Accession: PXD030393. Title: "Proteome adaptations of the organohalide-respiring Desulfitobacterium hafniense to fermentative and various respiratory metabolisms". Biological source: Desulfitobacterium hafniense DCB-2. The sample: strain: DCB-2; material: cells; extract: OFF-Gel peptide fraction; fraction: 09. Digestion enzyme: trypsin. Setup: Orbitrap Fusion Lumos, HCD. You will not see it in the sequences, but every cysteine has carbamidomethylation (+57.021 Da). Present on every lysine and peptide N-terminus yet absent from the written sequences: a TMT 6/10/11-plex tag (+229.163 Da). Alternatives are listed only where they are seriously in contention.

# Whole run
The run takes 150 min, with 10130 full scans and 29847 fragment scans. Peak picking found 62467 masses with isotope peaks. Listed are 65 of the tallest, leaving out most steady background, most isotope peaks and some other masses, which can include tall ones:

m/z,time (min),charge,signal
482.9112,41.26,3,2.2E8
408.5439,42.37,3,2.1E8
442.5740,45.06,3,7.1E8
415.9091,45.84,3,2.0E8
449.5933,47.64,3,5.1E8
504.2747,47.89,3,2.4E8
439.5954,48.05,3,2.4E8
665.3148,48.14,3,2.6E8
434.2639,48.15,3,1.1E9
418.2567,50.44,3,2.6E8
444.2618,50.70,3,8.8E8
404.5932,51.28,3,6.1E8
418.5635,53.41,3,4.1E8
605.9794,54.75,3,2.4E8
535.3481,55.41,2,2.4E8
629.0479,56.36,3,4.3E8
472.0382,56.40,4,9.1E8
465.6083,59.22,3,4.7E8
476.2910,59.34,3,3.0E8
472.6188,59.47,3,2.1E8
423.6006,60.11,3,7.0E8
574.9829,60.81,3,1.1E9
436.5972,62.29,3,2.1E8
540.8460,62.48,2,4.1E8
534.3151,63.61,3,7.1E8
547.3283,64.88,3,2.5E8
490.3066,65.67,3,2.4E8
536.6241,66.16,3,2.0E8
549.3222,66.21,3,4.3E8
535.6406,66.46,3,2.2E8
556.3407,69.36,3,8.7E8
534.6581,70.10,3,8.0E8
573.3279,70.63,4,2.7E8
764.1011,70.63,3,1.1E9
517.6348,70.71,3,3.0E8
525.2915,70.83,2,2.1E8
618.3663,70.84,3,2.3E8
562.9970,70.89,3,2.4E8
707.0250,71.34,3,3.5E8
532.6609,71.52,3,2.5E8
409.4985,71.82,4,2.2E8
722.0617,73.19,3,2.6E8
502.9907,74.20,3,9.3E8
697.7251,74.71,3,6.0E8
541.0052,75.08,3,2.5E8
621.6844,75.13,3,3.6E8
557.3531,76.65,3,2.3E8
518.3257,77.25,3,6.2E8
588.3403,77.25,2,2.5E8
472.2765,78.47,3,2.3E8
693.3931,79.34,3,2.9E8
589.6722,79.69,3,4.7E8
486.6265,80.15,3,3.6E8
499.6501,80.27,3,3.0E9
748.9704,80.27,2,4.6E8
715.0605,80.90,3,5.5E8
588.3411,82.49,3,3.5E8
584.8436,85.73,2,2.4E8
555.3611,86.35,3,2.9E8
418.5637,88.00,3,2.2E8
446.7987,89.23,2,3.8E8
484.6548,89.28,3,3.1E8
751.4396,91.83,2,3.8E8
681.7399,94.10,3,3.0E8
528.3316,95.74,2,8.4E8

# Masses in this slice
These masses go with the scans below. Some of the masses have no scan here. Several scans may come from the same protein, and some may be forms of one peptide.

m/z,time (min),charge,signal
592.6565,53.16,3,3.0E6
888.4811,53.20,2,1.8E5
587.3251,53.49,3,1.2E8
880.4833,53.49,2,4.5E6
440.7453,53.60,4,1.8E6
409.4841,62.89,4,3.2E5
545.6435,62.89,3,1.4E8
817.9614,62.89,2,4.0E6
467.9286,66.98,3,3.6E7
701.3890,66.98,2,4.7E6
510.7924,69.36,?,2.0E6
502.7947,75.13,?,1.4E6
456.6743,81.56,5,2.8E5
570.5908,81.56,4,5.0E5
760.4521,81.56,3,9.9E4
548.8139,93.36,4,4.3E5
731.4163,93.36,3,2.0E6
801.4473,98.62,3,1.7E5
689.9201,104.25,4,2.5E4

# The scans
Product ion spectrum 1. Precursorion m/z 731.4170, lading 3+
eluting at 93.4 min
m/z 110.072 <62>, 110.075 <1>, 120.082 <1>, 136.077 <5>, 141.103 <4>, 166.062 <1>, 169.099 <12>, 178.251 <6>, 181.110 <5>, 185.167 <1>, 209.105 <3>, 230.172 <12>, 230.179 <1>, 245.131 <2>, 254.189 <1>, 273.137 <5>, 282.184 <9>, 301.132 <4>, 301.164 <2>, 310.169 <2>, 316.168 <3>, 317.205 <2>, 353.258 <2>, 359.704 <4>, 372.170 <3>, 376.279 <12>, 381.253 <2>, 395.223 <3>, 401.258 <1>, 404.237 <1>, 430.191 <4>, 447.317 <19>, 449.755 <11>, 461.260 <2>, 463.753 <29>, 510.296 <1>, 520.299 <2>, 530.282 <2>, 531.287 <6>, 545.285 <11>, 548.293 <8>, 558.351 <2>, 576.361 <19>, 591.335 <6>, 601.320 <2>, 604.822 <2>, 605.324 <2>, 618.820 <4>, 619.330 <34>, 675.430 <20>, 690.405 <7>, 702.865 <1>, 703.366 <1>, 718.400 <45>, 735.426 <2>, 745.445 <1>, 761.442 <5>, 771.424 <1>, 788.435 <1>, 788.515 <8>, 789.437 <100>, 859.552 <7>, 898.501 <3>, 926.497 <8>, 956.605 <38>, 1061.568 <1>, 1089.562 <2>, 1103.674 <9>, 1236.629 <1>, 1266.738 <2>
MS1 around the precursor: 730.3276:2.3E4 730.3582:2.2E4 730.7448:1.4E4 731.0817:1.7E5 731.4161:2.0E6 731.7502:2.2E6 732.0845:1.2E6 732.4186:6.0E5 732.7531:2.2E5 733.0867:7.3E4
Assigned peaks: y1 +K = 376.279, y2 +A = 447.317, y3 +E = 576.361, y4 +V = 675.430, y5 +I = 788.515, y6 +A = 859.552, y7 +P = 956.605, y8 +F = 1103.674, y9 +Y = 1266.738, b1 +S = 317.205, b2 +S = 404.237, b3 +G = 461.260, b4 +S = 548.293, b5 +A = 619.330, b6 +V = 718.400, b7 +A = 789.437, b8 +H = 926.497, b8++ = 463.753, b9 +Y = 1089.562, b9++ = 545.285, b10 +F = 1236.629, b10++ = 618.820, b12++ +PA = 702.865, y3-H2O = 558.351, b4-H2O = 530.282, b5-H2O = 601.320, b7-H2O = 771.424, a4 = 520.299, a5 = 591.335, a6 = 690.405, a7 = 761.442, a8 = 898.501, a9 = 1061.568, int. PA-CO = 141.103, int. PA = 169.099, int. AH-CO = 181.110, int. AH = 209.105, int. FP = 245.131, int. HY-CO = 273.137, int. PAI = 282.184, int. HY = 301.132, int. FPA = 316.168, int. AHY = 372.170, int. PAIV = 381.253, int. PAIVE = 510.296, immonium H = 110.072, immonium F = 120.082, immonium Y = 136.077, tag ion = 230.172, b12++ iso1 = 703.366
Likeliest peptide: SSGSAVAHYFPAIVEAK, near certain
From: 2-succinyl-5-enolpyruvyl-6-hydroxy-3-cyclohexene-1-carboxylate synthase (menD, B8FTY8)

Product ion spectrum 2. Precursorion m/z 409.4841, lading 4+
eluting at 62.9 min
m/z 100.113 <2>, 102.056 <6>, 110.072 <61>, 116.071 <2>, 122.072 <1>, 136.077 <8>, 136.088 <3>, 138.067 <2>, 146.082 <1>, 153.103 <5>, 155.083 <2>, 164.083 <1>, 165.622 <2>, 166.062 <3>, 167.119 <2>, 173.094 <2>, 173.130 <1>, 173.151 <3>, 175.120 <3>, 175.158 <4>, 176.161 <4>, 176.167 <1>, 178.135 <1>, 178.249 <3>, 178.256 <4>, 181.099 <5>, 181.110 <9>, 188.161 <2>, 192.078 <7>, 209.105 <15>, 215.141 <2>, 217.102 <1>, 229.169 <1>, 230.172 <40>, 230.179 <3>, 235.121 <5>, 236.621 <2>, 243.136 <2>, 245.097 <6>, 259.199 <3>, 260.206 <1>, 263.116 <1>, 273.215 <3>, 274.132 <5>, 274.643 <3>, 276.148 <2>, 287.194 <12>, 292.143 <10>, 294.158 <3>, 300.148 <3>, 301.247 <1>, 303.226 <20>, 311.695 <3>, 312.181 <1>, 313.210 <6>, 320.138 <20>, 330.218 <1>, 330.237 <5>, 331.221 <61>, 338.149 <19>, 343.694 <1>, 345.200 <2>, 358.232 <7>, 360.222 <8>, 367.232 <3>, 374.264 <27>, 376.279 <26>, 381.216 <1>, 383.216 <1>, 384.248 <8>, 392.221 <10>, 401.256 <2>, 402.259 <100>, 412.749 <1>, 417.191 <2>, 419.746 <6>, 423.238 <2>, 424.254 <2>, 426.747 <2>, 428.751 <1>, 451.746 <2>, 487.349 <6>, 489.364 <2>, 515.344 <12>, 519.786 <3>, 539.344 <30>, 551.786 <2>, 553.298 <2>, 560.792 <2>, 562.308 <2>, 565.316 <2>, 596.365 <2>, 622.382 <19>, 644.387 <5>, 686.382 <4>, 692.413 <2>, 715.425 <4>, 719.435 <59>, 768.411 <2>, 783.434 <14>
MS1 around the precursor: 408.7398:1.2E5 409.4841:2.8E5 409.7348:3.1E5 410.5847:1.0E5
Assigned peaks: y1 +K = 376.279, y2 +Y = 539.344, y3 +M[+15.9949] = 686.382, y3++ = 343.694, y4 +P = 783.434, y4++ = 392.221, y7++ +EAH = 560.792, b1 +T = 331.221, b2 +A = 402.259, b3 +L = 515.344, b4 +E = 644.387, b5 +A = 715.425, b6++ +H = 426.747, y3-CH4SO = 622.382, y3-CH4SO++ = 311.695, y4-CH4SO = 719.435, y4-CH4SO++ = 360.222, y7-H2O++ = 551.786, b2-H2O = 384.248, a1 = 303.226, a2 = 374.264, a3 = 487.349, int. AH-CO = 181.110, int. AH = 209.105, int. LE-CO = 215.141, int. PM[+15.9949]-CO = 217.102, int. HP = 235.121, int. LE = 243.136, int. PM[+15.9949] = 245.097, int. EAH-H2O = 320.138, int. EAH = 338.149, immonium E = 102.056, immonium H = 110.072, immonium Y = 136.077, tag ion = 230.172
Likeliest peptide: TALEAHPM[+15.9949]YK, near certain
From: Cephalosporin hydroxylase (Dhaf_4184, B8FTV0)

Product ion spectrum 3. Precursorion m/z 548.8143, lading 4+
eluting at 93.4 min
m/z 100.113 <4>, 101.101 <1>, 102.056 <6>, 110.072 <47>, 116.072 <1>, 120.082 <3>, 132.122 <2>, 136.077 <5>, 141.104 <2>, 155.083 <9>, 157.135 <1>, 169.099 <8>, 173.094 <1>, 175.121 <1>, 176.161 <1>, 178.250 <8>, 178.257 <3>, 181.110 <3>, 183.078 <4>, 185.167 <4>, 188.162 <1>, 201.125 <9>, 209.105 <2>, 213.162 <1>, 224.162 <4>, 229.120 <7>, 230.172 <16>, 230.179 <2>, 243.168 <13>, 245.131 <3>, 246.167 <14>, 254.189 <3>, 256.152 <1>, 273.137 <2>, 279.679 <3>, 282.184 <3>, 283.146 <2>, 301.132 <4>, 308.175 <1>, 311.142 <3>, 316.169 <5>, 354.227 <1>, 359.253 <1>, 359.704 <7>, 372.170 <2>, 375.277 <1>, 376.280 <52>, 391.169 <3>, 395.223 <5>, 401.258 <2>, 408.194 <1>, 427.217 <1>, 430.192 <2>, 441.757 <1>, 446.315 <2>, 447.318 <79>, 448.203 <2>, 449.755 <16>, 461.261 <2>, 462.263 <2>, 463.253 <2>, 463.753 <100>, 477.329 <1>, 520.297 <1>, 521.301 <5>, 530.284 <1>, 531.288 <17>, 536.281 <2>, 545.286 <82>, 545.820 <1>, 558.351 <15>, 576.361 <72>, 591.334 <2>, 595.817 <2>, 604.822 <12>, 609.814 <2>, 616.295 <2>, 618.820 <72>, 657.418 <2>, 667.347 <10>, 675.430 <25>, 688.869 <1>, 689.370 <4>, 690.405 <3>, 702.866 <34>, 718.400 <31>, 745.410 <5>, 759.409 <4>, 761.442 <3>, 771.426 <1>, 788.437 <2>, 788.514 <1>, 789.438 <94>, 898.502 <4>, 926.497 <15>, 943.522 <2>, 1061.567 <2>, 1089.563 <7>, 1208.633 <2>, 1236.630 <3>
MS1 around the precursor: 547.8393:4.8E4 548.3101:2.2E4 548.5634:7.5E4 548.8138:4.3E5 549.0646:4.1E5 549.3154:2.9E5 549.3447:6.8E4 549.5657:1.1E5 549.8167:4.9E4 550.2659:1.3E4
The same neutral mass as scan 1, at another charge and at about the same time. The peaks in common include that scan's b10, b10++, b12++, y1, y2, y3, y4 and y5.
Assigned peaks: y1 +K = 376.280, y2 +A = 447.318, y2++ = 224.162, y3 +E = 576.361, y4 +V = 675.430, y5 +I = 788.514, b3 +SSG = 461.261, b6 +SAV = 718.400, b7 +A = 789.438, b8 +H = 926.497, b8++ = 463.753, b9 +Y = 1089.563, b9++ = 545.286, b10 +F = 1236.630, b10++ = 618.820, b11++ +P = 667.347, b12++ +A = 702.866, b13++ +I = 759.409, y1-NH3 = 359.253, y3-H2O = 558.351, y3-H2O++ = 279.679, y4-H2O = 657.418, b4-H2O = 530.284, b7-H2O = 771.426, b9-H2O++ = 536.281, b10-H2O++ = 609.814, a6 = 690.405, a7 = 761.442, a8 = 898.502, a9 = 1061.567, a10 = 1208.633, int. PA-CO = 141.104, int. PA = 169.099, int. AH-CO = 181.110, int. IV-CO = 185.167, int. VE-CO = 201.125, int. AH = 209.105, int. IV = 213.162, int. VE = 229.120, int. FP = 245.131, int. HY-CO = 273.137, int. PAI = 282.184, int. YF-CO = 283.146, int. HY = 301.132, int. VAH = 308.175, int. YF = 311.142, int. FPA = 316.169, int. AHY = 372.170, int. YFP = 408.194, int. HYF = 448.203, immonium E = 102.056, immonium H = 110.072, immonium F = 120.082, immonium Y = 136.077, tag ion = 230.172
Likeliest peptide: SSGSAVAHYFPAIVEAK, near certain
From: 2-succinyl-5-enolpyruvyl-6-hydroxy-3-cyclohexene-1-carboxylate synthase (menD, B8FTY8)

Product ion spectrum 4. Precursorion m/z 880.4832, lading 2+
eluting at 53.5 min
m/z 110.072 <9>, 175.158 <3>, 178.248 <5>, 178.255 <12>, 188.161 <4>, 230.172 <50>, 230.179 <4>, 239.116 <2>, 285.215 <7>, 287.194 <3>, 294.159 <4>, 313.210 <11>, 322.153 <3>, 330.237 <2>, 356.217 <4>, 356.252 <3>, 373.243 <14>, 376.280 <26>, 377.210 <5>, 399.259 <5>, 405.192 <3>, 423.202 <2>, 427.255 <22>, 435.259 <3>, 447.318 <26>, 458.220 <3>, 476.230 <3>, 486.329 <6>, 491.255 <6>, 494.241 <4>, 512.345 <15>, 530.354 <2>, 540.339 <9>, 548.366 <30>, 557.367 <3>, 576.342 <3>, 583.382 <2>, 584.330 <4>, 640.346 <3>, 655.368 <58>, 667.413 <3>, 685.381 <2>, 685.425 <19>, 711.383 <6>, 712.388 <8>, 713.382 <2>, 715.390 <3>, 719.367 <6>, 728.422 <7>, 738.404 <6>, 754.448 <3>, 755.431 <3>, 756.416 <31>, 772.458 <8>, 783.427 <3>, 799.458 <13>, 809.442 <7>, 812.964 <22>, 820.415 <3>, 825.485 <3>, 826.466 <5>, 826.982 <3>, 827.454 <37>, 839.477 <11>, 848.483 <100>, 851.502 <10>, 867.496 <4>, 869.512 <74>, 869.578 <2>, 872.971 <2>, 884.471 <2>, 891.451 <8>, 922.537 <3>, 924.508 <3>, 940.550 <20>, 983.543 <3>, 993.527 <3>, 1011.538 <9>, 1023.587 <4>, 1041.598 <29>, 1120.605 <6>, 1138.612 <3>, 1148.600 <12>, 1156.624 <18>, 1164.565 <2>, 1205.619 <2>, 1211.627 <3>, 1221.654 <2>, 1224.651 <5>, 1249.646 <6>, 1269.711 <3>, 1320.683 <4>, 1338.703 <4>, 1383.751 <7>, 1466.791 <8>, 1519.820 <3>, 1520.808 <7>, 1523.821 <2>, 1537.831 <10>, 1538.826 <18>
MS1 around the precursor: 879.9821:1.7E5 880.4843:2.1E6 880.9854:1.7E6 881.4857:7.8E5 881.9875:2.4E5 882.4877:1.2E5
Assigned peaks: y1 +K = 376.280, y2 +A = 447.318, y3 +T = 548.366, y4 +H = 685.425, y5 +S = 772.458, y6 +P = 869.512, y6++ = 435.259, y7 +A = 940.550, y8 +T = 1041.598, y9 +D = 1156.624, y10 +I = 1269.711, y11 +N = 1383.751, b1 +M[+15.9949] = 377.210, b2 +N = 491.255, b4 +ID = 719.367, b5 +T = 820.415, b6 +A = 891.451, y3-H2O = 530.354, y4-H2O = 667.413, y5-H2O = 754.448, y5-NH3 = 755.431, y6-H2O = 851.502, y7-H2O = 922.537, y8-H2O = 1023.587, y9-H2O = 1138.612, b2-CH4SO = 427.255, b3-CH4SO = 540.339, b4-CH4SO = 655.368, b5-CH4SO = 756.416, b6-CH4SO = 827.454, b7-CH4SO = 924.508, b8-CH4SO = 1011.538, b9-CH4SO = 1148.600, b10-CH4SO = 1249.646, b11-CH4SO = 1320.683, a3 = 576.342, prec-CH4SO++ = 848.483, int. PSH = 322.153, int. PSHT = 423.202, int. PSHTA = 494.241, immonium H = 110.072, tag ion = 230.172
Likeliest peptide: M[+15.9949]NIDTAPSHTAK, near certain
From: Cephalosporin hydroxylase (Dhaf_4184, B8FTV0)

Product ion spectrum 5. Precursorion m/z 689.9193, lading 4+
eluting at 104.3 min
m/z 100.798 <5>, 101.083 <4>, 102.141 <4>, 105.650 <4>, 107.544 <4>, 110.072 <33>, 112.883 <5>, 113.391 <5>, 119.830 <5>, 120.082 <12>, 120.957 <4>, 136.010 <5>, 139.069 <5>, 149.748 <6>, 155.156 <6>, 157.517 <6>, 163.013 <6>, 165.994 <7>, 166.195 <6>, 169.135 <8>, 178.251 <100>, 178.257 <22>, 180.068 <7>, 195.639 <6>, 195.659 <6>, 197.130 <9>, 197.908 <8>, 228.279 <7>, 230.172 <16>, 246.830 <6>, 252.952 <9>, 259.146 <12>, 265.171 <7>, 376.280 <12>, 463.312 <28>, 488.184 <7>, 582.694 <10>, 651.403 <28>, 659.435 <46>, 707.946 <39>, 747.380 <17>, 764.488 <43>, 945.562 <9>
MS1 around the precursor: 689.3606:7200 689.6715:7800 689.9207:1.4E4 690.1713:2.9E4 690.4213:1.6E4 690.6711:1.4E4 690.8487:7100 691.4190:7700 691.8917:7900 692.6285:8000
Assigned peaks: y1 +K = 376.280, y2 +S = 463.312, y4 +PV = 659.435, y7 +GQT = 945.562, b7++ = 651.403, b8++ +I = 707.946, b9++ +I = 764.488, int. PV-CO = 169.135, int. PV = 197.130, immonium H = 110.072, immonium F = 120.082, tag ion = 230.172
Likeliest peptide: VELKPEFIIHFGQTPVSK, very likely
From: 2-succinyl-5-enolpyruvyl-6-hydroxy-3-cyclohexene-1-carboxylate synthase (menD, B8FTY8)

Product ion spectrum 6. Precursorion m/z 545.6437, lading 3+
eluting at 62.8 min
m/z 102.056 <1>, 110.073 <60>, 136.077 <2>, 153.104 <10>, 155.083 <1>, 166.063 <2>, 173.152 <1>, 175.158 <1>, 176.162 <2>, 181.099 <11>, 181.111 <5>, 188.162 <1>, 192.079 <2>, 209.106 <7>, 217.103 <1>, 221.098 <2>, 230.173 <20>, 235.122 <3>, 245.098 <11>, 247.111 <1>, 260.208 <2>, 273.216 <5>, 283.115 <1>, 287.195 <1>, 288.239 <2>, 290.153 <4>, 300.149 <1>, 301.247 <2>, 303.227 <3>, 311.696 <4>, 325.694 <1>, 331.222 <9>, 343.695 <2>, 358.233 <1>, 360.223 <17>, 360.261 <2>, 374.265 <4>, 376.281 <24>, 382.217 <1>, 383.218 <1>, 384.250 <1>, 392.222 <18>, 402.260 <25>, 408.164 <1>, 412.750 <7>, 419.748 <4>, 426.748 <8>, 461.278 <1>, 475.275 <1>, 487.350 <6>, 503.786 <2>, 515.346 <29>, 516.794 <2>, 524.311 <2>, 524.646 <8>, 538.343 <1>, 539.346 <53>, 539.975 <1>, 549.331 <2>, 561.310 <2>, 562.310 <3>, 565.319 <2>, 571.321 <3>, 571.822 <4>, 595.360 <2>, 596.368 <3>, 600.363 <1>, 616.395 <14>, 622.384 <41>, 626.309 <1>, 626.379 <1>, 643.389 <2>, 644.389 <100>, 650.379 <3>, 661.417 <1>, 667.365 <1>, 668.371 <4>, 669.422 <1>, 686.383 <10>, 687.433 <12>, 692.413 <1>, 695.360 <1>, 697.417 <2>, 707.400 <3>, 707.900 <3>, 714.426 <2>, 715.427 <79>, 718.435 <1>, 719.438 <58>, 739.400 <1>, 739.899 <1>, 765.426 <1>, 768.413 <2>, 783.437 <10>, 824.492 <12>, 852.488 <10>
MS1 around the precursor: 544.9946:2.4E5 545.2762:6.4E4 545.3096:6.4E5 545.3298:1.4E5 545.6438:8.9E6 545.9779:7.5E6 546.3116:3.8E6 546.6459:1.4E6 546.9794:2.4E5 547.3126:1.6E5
Same neutral mass as scan 2, in a different charge state and at about the same time. Recurring here: scan 2's b5, b6++, y1, y2, y3, y3++, y4 and y4++.
Assigned peaks: y1 +K = 376.281, y2 +Y = 539.346, y3 +M[+15.9949] = 686.383, y3++ = 343.695, y4 +P = 783.437, y4++ = 392.222, b1 +T = 331.222, b2 +A = 402.260, b3 +L = 515.346, b4 +E = 644.389, b5 +A = 715.427, b6 +H = 852.488, b6++ = 426.748, b7++ +P = 475.275, y3-CH4SO = 622.384, y3-H2O = 668.371, y3-CH4SO++ = 311.696, y4-CH4SO = 719.438, y4-H2O = 765.426, y4-CH4SO++ = 360.223, b2-H2O = 384.250, b4-H2O = 626.379, b5-H2O = 697.417, a1 = 303.227, a2 = 374.265, a3 = 487.350, a4 = 616.395, a5 = 687.433, a6 = 824.492, prec-CH4SO+++ = 524.311, int. AH-CO = 181.111, int. AH = 209.106, int. PM[+15.9949]-CO = 217.103, int. HP = 235.122, int. PM[+15.9949] = 245.098, int. PM[+15.9949]Y = 408.164, immonium E = 102.056, immonium H = 110.073, immonium Y = 136.077, tag ion = 230.173
Likeliest peptide: TALEAHPM[+15.9949]YK, near certain
From: Cephalosporin hydroxylase (Dhaf_4184, B8FTV0)

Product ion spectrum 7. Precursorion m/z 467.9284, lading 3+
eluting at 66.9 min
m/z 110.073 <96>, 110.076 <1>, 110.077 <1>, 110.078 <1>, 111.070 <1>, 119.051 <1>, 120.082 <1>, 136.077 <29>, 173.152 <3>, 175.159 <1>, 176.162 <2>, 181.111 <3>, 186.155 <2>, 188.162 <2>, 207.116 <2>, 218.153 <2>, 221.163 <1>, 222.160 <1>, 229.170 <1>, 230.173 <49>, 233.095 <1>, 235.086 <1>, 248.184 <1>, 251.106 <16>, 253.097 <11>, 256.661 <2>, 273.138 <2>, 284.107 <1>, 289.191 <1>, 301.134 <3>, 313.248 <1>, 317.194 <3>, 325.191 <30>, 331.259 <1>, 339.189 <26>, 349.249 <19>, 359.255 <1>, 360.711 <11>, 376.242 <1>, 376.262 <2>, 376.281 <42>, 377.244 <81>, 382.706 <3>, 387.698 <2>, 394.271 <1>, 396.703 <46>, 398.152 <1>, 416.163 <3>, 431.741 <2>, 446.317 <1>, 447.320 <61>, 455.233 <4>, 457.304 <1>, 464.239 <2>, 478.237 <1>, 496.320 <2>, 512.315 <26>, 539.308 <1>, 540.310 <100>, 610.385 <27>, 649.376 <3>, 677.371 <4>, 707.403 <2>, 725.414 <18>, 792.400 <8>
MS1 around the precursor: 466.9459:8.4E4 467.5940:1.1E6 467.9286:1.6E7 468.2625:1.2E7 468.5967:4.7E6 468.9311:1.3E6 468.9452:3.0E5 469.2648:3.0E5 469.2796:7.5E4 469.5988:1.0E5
Assigned peaks: y1 +K = 376.281, y2 +A = 447.320, y3 +Y = 610.385, y4 +D = 725.414, y5++ +H = 431.741, b1 +F = 377.244, b2 +Y = 540.310, b3 +H = 677.371, b3++ = 339.189, b4 +D = 792.400, b4++ = 396.703, b5++ +Y = 478.237, y1-NH3 = 359.255, y4-H2O = 707.403, b4-H2O++ = 387.698, a1 = 349.249, a2 = 512.315, a3 = 649.376, int. HD = 253.097, int. YH-CO = 273.138, int. YH = 301.134, int. YHD = 416.163, immonium H = 110.073, immonium F = 120.082, immonium Y = 136.077, tag ion = 230.173
Likeliest peptide: FYHDYAK, near certain
From: 2-succinyl-5-enolpyruvyl-6-hydroxy-3-cyclohexene-1-carboxylate synthase (menD, B8FTY8)

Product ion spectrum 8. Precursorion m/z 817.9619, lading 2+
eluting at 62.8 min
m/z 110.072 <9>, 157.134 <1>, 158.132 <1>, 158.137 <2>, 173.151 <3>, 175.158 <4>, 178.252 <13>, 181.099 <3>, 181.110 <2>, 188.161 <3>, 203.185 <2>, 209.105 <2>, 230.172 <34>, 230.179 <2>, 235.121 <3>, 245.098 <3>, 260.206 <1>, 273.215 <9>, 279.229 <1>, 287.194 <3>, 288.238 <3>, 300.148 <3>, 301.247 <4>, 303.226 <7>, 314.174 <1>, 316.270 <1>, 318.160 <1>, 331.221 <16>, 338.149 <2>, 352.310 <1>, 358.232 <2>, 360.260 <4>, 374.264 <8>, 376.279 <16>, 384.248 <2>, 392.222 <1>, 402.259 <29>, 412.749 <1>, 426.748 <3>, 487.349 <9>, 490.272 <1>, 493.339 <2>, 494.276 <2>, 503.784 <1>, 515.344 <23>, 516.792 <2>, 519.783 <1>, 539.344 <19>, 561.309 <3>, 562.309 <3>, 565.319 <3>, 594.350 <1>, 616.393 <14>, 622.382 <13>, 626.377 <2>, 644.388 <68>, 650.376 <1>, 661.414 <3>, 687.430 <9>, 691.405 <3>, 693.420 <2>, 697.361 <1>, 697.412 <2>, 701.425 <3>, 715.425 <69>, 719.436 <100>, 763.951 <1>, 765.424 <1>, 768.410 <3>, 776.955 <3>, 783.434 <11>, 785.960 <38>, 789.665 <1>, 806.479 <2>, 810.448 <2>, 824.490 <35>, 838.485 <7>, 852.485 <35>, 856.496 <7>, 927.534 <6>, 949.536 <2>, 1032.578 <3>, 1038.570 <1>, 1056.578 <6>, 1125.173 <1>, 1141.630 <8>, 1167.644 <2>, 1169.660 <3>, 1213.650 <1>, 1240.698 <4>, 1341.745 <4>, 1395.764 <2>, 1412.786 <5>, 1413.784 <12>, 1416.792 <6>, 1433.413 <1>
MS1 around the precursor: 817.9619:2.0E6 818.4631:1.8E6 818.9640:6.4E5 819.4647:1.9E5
Same neutral mass as scan 6, in a different charge state and at about the same time. Shared peaks include that scan's b3, b4, b5, b6, b6++, y1, y2 and y4.
Assigned peaks: y1 +K = 376.279, y2 +Y = 539.344, y4 +PM[+15.9949] = 783.434, b1 +T = 331.221, b2 +A = 402.259, b3 +L = 515.344, b4 +E = 644.388, b5 +A = 715.425, b6 +H = 852.485, b6++ = 426.748, b7 +P = 949.536, y3-CH4SO = 622.382, y4-CH4SO = 719.436, y4-H2O = 765.424, y5-CH4SO = 856.496, y6-CH4SO = 927.534, y7-CH4SO = 1056.578, y8-CH4SO = 1169.660, y9-CH4SO = 1240.698, b2-H2O = 384.248, b4-H2O = 626.377, b5-H2O = 697.412, b8-CH4SO = 1032.578, a1 = 303.226, a2 = 374.264, a3 = 487.349, a4 = 616.393, a5 = 687.430, a6 = 824.490, prec-CH4SO++ = 785.960, int. AH-CO = 181.110, int. AH = 209.105, int. HP = 235.121, int. PM[+15.9949] = 245.098, int. ALE = 314.174, int. EAH = 338.149, immonium H = 110.072, tag ion = 230.172
Likeliest peptide: TALEAHPM[+15.9949]YK, near certain
From: Cephalosporin hydroxylase (Dhaf_4184, B8FTV0)

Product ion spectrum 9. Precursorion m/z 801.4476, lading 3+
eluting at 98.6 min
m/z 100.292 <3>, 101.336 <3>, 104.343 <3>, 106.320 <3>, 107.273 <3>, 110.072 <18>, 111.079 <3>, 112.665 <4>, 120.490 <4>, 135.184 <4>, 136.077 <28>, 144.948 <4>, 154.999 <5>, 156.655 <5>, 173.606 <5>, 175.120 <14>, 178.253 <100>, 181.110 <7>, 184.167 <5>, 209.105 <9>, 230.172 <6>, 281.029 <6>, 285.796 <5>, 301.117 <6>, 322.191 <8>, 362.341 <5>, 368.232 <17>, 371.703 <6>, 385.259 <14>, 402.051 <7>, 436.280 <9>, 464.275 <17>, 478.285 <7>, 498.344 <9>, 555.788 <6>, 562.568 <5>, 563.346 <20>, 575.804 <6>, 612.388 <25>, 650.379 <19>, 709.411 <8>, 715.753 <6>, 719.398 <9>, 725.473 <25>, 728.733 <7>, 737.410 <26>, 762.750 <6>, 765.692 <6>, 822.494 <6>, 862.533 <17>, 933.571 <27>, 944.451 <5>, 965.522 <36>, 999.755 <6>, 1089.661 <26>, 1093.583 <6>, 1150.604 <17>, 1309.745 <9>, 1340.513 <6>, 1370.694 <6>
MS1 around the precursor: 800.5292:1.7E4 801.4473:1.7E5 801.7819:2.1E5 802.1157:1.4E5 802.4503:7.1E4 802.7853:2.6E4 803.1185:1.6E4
Assigned peaks: y1 +R = 175.120, y3 +PL = 385.259, y4 +I = 498.344, y5 +N = 612.388, y6 +I = 725.473, y7 +H = 862.533, y8 +A = 933.571, y10 +GV = 1089.661, y12 +GY = 1309.745, b2 +AY = 464.275, b3 +V = 563.346, b4 +S = 650.379, b5 +S = 737.410, b7 +LD = 965.522, b8 +Q = 1093.583, b9 +G = 1150.604, b11 +YG = 1370.694, y3-NH3 = 368.232, a2 = 436.280, a5 = 709.411, int. AH-CO = 181.110, int. AH = 209.105, int. DQG = 301.117, int. AHI = 322.191, int. HINI = 478.285, immonium H = 110.072, immonium Y = 136.077, tag ion = 230.172
Likeliest peptide: AYVSSLDQGYGVAHINIPLR, near certain
From: 2-succinyl-5-enolpyruvyl-6-hydroxy-3-cyclohexene-1-carboxylate synthase (menD, B8FTY8)

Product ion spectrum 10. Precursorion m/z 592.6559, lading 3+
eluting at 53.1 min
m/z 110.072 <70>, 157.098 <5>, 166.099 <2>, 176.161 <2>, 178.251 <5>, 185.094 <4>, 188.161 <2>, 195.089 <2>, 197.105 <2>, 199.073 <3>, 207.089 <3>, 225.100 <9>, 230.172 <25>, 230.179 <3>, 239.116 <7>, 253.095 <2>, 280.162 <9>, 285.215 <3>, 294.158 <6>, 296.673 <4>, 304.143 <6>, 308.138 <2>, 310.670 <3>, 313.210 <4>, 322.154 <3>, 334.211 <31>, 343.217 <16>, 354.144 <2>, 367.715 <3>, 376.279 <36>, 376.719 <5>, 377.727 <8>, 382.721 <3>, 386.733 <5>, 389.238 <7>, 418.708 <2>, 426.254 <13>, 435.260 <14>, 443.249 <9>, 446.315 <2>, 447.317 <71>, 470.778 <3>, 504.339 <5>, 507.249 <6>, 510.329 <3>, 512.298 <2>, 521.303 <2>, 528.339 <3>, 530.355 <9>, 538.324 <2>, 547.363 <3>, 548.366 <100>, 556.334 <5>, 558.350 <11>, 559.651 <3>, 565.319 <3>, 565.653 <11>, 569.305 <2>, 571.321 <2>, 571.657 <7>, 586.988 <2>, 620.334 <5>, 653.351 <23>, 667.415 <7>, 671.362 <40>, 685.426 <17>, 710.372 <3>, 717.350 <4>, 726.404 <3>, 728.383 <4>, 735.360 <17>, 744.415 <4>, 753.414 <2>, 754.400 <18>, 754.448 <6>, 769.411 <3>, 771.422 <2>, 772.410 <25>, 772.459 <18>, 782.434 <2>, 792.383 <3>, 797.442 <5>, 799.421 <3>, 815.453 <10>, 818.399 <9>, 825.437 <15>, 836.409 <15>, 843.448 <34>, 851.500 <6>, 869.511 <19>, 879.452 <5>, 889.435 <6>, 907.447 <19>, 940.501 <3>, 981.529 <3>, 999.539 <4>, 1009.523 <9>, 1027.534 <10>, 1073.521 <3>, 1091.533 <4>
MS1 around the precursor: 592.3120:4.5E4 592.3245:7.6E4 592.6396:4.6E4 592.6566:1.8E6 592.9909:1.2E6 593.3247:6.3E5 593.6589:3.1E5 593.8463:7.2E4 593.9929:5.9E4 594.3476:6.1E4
Relative to scan 4, the neutral mass is about 15.99 Da heavier. Recurring here: scan 4's y1, y2, y3, y4, y5, y6 and y6++. Moved by the same mass: scan 4's b2 to 507.249, b4 to 735.360, b5 to 836.409, b6 to 907.447.
Assigned peaks: y1 +K = 376.279, y2 +A = 447.317, y3 +T = 548.366, y4 +H = 685.426, y4++ = 343.217, y5 +S = 772.459, y5++ = 386.733, y6 +P = 869.511, y6++ = 435.260, y7++ +A = 470.778, y8++ +T = 521.303, b2 +M[+31.9898]N = 507.249, b3 +I = 620.334, b4 +D = 735.360, b5 +T = 836.409, b6 +A = 907.447, b8 +PS = 1091.533, y3-H2O = 530.355, y4-H2O = 667.415, y4-H2O++ = 334.211, y5-H2O = 754.448, y5-H2O++ = 377.727, y6-H2O = 851.500, y6-H2O++ = 426.254, y8-H2O++ = 512.298, b4-H2O = 717.350, b5-H2O = 818.399, b6-H2O = 889.435, b8-H2O = 1073.521, a6 = 879.452, int. PS-CO = 157.098, int. PS = 185.094, int. SH-CO = 197.105, int. SH-H2O = 207.089, int. SH = 225.100, int. HT = 239.116, int. PSH-H2O = 304.143, int. PSH = 322.154, immonium H = 110.072, tag ion = 230.172
Likeliest peptide: M[+31.9898]NIDTAPSHTAK, very likely
From: Cephalosporin hydroxylase (Dhaf_4184, B8FTV0)

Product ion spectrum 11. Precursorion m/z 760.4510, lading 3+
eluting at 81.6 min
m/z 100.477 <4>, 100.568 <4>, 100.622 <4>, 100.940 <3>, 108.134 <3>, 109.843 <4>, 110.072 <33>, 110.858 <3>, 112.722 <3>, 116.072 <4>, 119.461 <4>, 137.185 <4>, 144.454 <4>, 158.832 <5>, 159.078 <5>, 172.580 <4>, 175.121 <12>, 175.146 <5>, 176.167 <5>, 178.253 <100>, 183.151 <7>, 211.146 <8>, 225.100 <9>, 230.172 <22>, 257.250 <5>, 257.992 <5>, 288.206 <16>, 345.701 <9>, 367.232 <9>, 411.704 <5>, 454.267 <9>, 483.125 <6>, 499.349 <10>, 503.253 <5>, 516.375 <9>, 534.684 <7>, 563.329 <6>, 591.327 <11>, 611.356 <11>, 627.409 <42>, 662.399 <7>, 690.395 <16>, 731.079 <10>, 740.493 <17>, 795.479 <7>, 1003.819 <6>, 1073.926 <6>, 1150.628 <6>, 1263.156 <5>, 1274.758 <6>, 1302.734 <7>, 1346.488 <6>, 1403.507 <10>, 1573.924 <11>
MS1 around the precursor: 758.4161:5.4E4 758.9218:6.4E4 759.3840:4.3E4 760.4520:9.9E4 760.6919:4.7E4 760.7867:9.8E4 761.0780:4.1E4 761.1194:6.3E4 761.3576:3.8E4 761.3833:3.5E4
Assigned peaks: y1 +R = 175.121, y2 +L = 288.206, y5 +PPE = 611.356, y14++ = 795.479, b1 +H = 367.232, b2 +S = 454.267, b3 +H = 591.327, b4 +V = 690.395, b4++ = 345.701, y10-NH3 = 1150.628, a3 = 563.329, a4 = 662.399, immonium H = 110.072, tag ion = 230.172
Likeliest peptide: HSHVPLIVLTADRPPELR, very likely
From: 2-succinyl-5-enolpyruvyl-6-hydroxy-3-cyclohexene-1-carboxylate synthase (menD, B8FTY8)

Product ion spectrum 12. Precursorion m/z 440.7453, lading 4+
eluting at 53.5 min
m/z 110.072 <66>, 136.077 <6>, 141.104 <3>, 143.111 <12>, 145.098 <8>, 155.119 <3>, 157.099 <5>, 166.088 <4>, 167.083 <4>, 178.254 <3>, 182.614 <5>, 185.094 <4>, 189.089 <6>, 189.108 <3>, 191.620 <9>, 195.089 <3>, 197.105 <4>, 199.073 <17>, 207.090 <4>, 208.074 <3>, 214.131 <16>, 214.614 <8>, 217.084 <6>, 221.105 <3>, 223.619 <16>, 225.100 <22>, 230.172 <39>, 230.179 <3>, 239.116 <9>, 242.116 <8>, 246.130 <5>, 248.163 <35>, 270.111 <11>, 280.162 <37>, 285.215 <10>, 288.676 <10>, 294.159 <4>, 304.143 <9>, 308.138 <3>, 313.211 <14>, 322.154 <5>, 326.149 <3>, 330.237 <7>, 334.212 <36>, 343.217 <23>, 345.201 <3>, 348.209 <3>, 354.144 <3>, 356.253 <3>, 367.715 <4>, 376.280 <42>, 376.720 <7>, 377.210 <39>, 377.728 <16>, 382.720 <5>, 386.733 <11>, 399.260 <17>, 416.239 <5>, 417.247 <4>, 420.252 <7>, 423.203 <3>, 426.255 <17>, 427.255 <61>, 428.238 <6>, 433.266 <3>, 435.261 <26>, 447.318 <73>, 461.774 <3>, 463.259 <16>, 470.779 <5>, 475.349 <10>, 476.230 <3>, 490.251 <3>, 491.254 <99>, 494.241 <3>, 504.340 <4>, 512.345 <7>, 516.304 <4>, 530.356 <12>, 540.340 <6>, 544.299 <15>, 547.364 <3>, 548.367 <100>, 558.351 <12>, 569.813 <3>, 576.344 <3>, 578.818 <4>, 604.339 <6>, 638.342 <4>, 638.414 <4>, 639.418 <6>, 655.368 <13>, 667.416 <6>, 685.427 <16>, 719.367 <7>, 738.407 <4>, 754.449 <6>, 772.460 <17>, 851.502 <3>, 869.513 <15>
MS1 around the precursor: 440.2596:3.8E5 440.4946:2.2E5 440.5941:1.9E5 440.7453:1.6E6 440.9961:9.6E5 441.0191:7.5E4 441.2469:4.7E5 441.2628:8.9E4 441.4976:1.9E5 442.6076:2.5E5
Same neutral mass as scan 4, at another charge and at about the same time. Recurring here: scan 4's b4, y1, y2, y3, y4, y5, y6 and y6++.
Assigned peaks: y1 +K = 376.280, y2 +A = 447.318, y3 +T = 548.367, y4 +H = 685.427, y4++ = 343.217, y5 +S = 772.460, y5++ = 386.733, y6 +P = 869.513, y6++ = 435.261, y7++ +A = 470.779, y9++ +DT = 578.818, b1 +M[+15.9949] = 377.210, b2 +N = 491.254, b3 +I = 604.339, b4 +D = 719.367, y3-H2O = 530.356, y4-H2O = 667.416, y4-H2O++ = 334.212, y5-H2O = 754.449, y5-H2O++ = 377.728, y6-H2O = 851.502, y6-H2O++ = 426.255, y7-H2O++ = 461.774, y9-H2O++ = 569.813, b2-CH4SO = 427.255, b3-CH4SO = 540.340, b4-CH4SO = 655.368, a2 = 463.259, a3 = 576.344, int. PS-CO = 157.099, int. PS-H2O = 167.083, int. PS = 185.094, int. DT-CO = 189.089, int. SH-CO = 197.105, int. DT-H2O = 199.073, int. SH-H2O = 207.090, int. DT = 217.084, int. HT-H2O = 221.105, int. SH = 225.100, int. HT = 239.116, int. PSH-H2O = 304.143, int. SHT-H2O = 308.138, int. PSH = 322.154, int. SHT = 326.149, int. PSHT = 423.203, int. PSHTA = 494.241, immonium H = 110.072, tag ion = 230.172
Likeliest peptide: M[+15.9949]NIDTAPSHTAK, near certain
From: Cephalosporin hydroxylase (Dhaf_4184, B8FTV0)

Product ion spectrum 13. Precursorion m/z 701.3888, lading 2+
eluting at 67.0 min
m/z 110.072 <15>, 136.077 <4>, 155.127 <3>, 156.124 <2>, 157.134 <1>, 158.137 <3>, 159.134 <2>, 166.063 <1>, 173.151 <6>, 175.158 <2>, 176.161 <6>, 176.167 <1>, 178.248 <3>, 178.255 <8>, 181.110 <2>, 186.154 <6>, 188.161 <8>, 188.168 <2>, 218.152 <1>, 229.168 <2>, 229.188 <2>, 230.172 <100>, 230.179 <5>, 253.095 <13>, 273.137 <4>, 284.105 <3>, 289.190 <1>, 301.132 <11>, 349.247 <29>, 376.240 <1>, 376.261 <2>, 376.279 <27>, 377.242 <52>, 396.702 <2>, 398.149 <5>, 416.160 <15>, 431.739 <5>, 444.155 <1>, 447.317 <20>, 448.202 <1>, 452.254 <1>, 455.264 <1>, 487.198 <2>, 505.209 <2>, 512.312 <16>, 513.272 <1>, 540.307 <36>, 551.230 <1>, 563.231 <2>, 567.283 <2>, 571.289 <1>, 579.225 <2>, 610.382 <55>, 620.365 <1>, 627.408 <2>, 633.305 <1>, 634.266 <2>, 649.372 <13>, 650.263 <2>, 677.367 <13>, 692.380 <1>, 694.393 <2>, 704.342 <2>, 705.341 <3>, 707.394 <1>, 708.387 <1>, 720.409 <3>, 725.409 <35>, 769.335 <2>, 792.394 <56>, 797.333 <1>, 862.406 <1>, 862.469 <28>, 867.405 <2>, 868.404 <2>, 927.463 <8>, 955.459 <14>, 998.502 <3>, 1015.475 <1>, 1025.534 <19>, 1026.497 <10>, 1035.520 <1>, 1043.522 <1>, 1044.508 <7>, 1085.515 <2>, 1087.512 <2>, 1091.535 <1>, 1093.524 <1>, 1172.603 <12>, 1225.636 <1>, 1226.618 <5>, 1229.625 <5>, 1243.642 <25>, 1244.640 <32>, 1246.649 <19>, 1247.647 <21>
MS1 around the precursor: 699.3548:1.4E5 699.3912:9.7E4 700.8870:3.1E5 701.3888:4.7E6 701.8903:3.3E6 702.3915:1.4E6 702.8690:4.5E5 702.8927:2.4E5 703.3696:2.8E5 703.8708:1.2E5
Same neutral mass as scan 7, at another charge and at about the same time. The peaks in common include scan 7's b3, b4, b4++, y1, y2, y3, y4 and y5++.
Assigned peaks: y1 +K = 376.279, y2 +A = 447.317, y3 +Y = 610.382, y4 +D = 725.409, y5 +H = 862.469, y5++ = 431.739, y6 +Y = 1025.534, y6++ = 513.272, b1 +F = 377.242, b2 +Y = 540.307, b3 +H = 677.367, b4 +D = 792.394, b4++ = 396.702, b5 +Y = 955.459, b6 +A = 1026.497, y4-H2O = 707.394, y4-NH3 = 708.387, a1 = 349.247, a2 = 512.312, a3 = 649.372, a5 = 927.463, a6 = 998.502, prec-H2O++ = 692.380, int. HD = 253.095, int. YH-CO = 273.137, int. YH = 301.132, int. YHD = 416.160, int. HDYA = 487.198, int. YHDY = 579.225, immonium H = 110.072, immonium Y = 136.077, tag ion = 230.172
Likeliest peptide: FYHDYAK, near certain
From: 2-succinyl-5-enolpyruvyl-6-hydroxy-3-cyclohexene-1-carboxylate synthase (menD, B8FTY8)

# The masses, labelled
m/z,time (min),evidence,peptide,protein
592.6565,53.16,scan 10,M[+31.9898]NIDTAPSHTAK,Cephalosporin hydroxylase (B8FTV0)
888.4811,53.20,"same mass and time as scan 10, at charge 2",M[+31.9898]NIDTAPSHTAK,Cephalosporin hydroxylase (B8FTV0)
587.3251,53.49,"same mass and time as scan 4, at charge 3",M[+15.9949]NIDTAPSHTAK,Cephalosporin hydroxylase (B8FTV0)
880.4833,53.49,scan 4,M[+15.9949]NIDTAPSHTAK,Cephalosporin hydroxylase (B8FTV0)
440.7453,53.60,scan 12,M[+15.9949]NIDTAPSHTAK,Cephalosporin hydroxylase (B8FTV0)
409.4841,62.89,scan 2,TALEAHPM[+15.9949]YK,Cephalosporin hydroxylase (B8FTV0)
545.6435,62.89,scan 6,TALEAHPM[+15.9949]YK,Cephalosporin hydroxylase (B8FTV0)
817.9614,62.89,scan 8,TALEAHPM[+15.9949]YK,Cephalosporin hydroxylase (B8FTV0)
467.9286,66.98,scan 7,FYHDYAK,menD
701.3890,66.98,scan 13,FYHDYAK,menD
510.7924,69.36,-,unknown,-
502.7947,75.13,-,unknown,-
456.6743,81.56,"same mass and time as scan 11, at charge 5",HSHVPLIVLTADRPPELR,menD
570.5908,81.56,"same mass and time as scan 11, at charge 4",HSHVPLIVLTADRPPELR,menD
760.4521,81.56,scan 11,HSHVPLIVLTADRPPELR,menD
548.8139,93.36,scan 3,SSGSAVAHYFPAIVEAK,menD
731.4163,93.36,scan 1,SSGSAVAHYFPAIVEAK,menD
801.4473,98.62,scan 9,AYVSSLDQGYGVAHINIPLR,menD
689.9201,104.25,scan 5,VELKPEFIIHFGQTPVSK,menD

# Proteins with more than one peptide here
- Scans 1, 3, 5, 7, 9, 11 and 13: 5 peptides of 2-succinyl-5-enolpyruvyl-6-hydroxy-3-cyclohexene-1-carboxylate synthase (menD, B8FTY8). These scans cover residues 71-105, 118-124, 149-168 and 268-285 of its 550 residues.
- Scans 2, 4, 6, 8, 10 and 12: 2 peptides of Cephalosporin hydroxylase (Dhaf_4184, B8FTV0). These scans cover residues 19-30 and 120-129 of its 250 residues.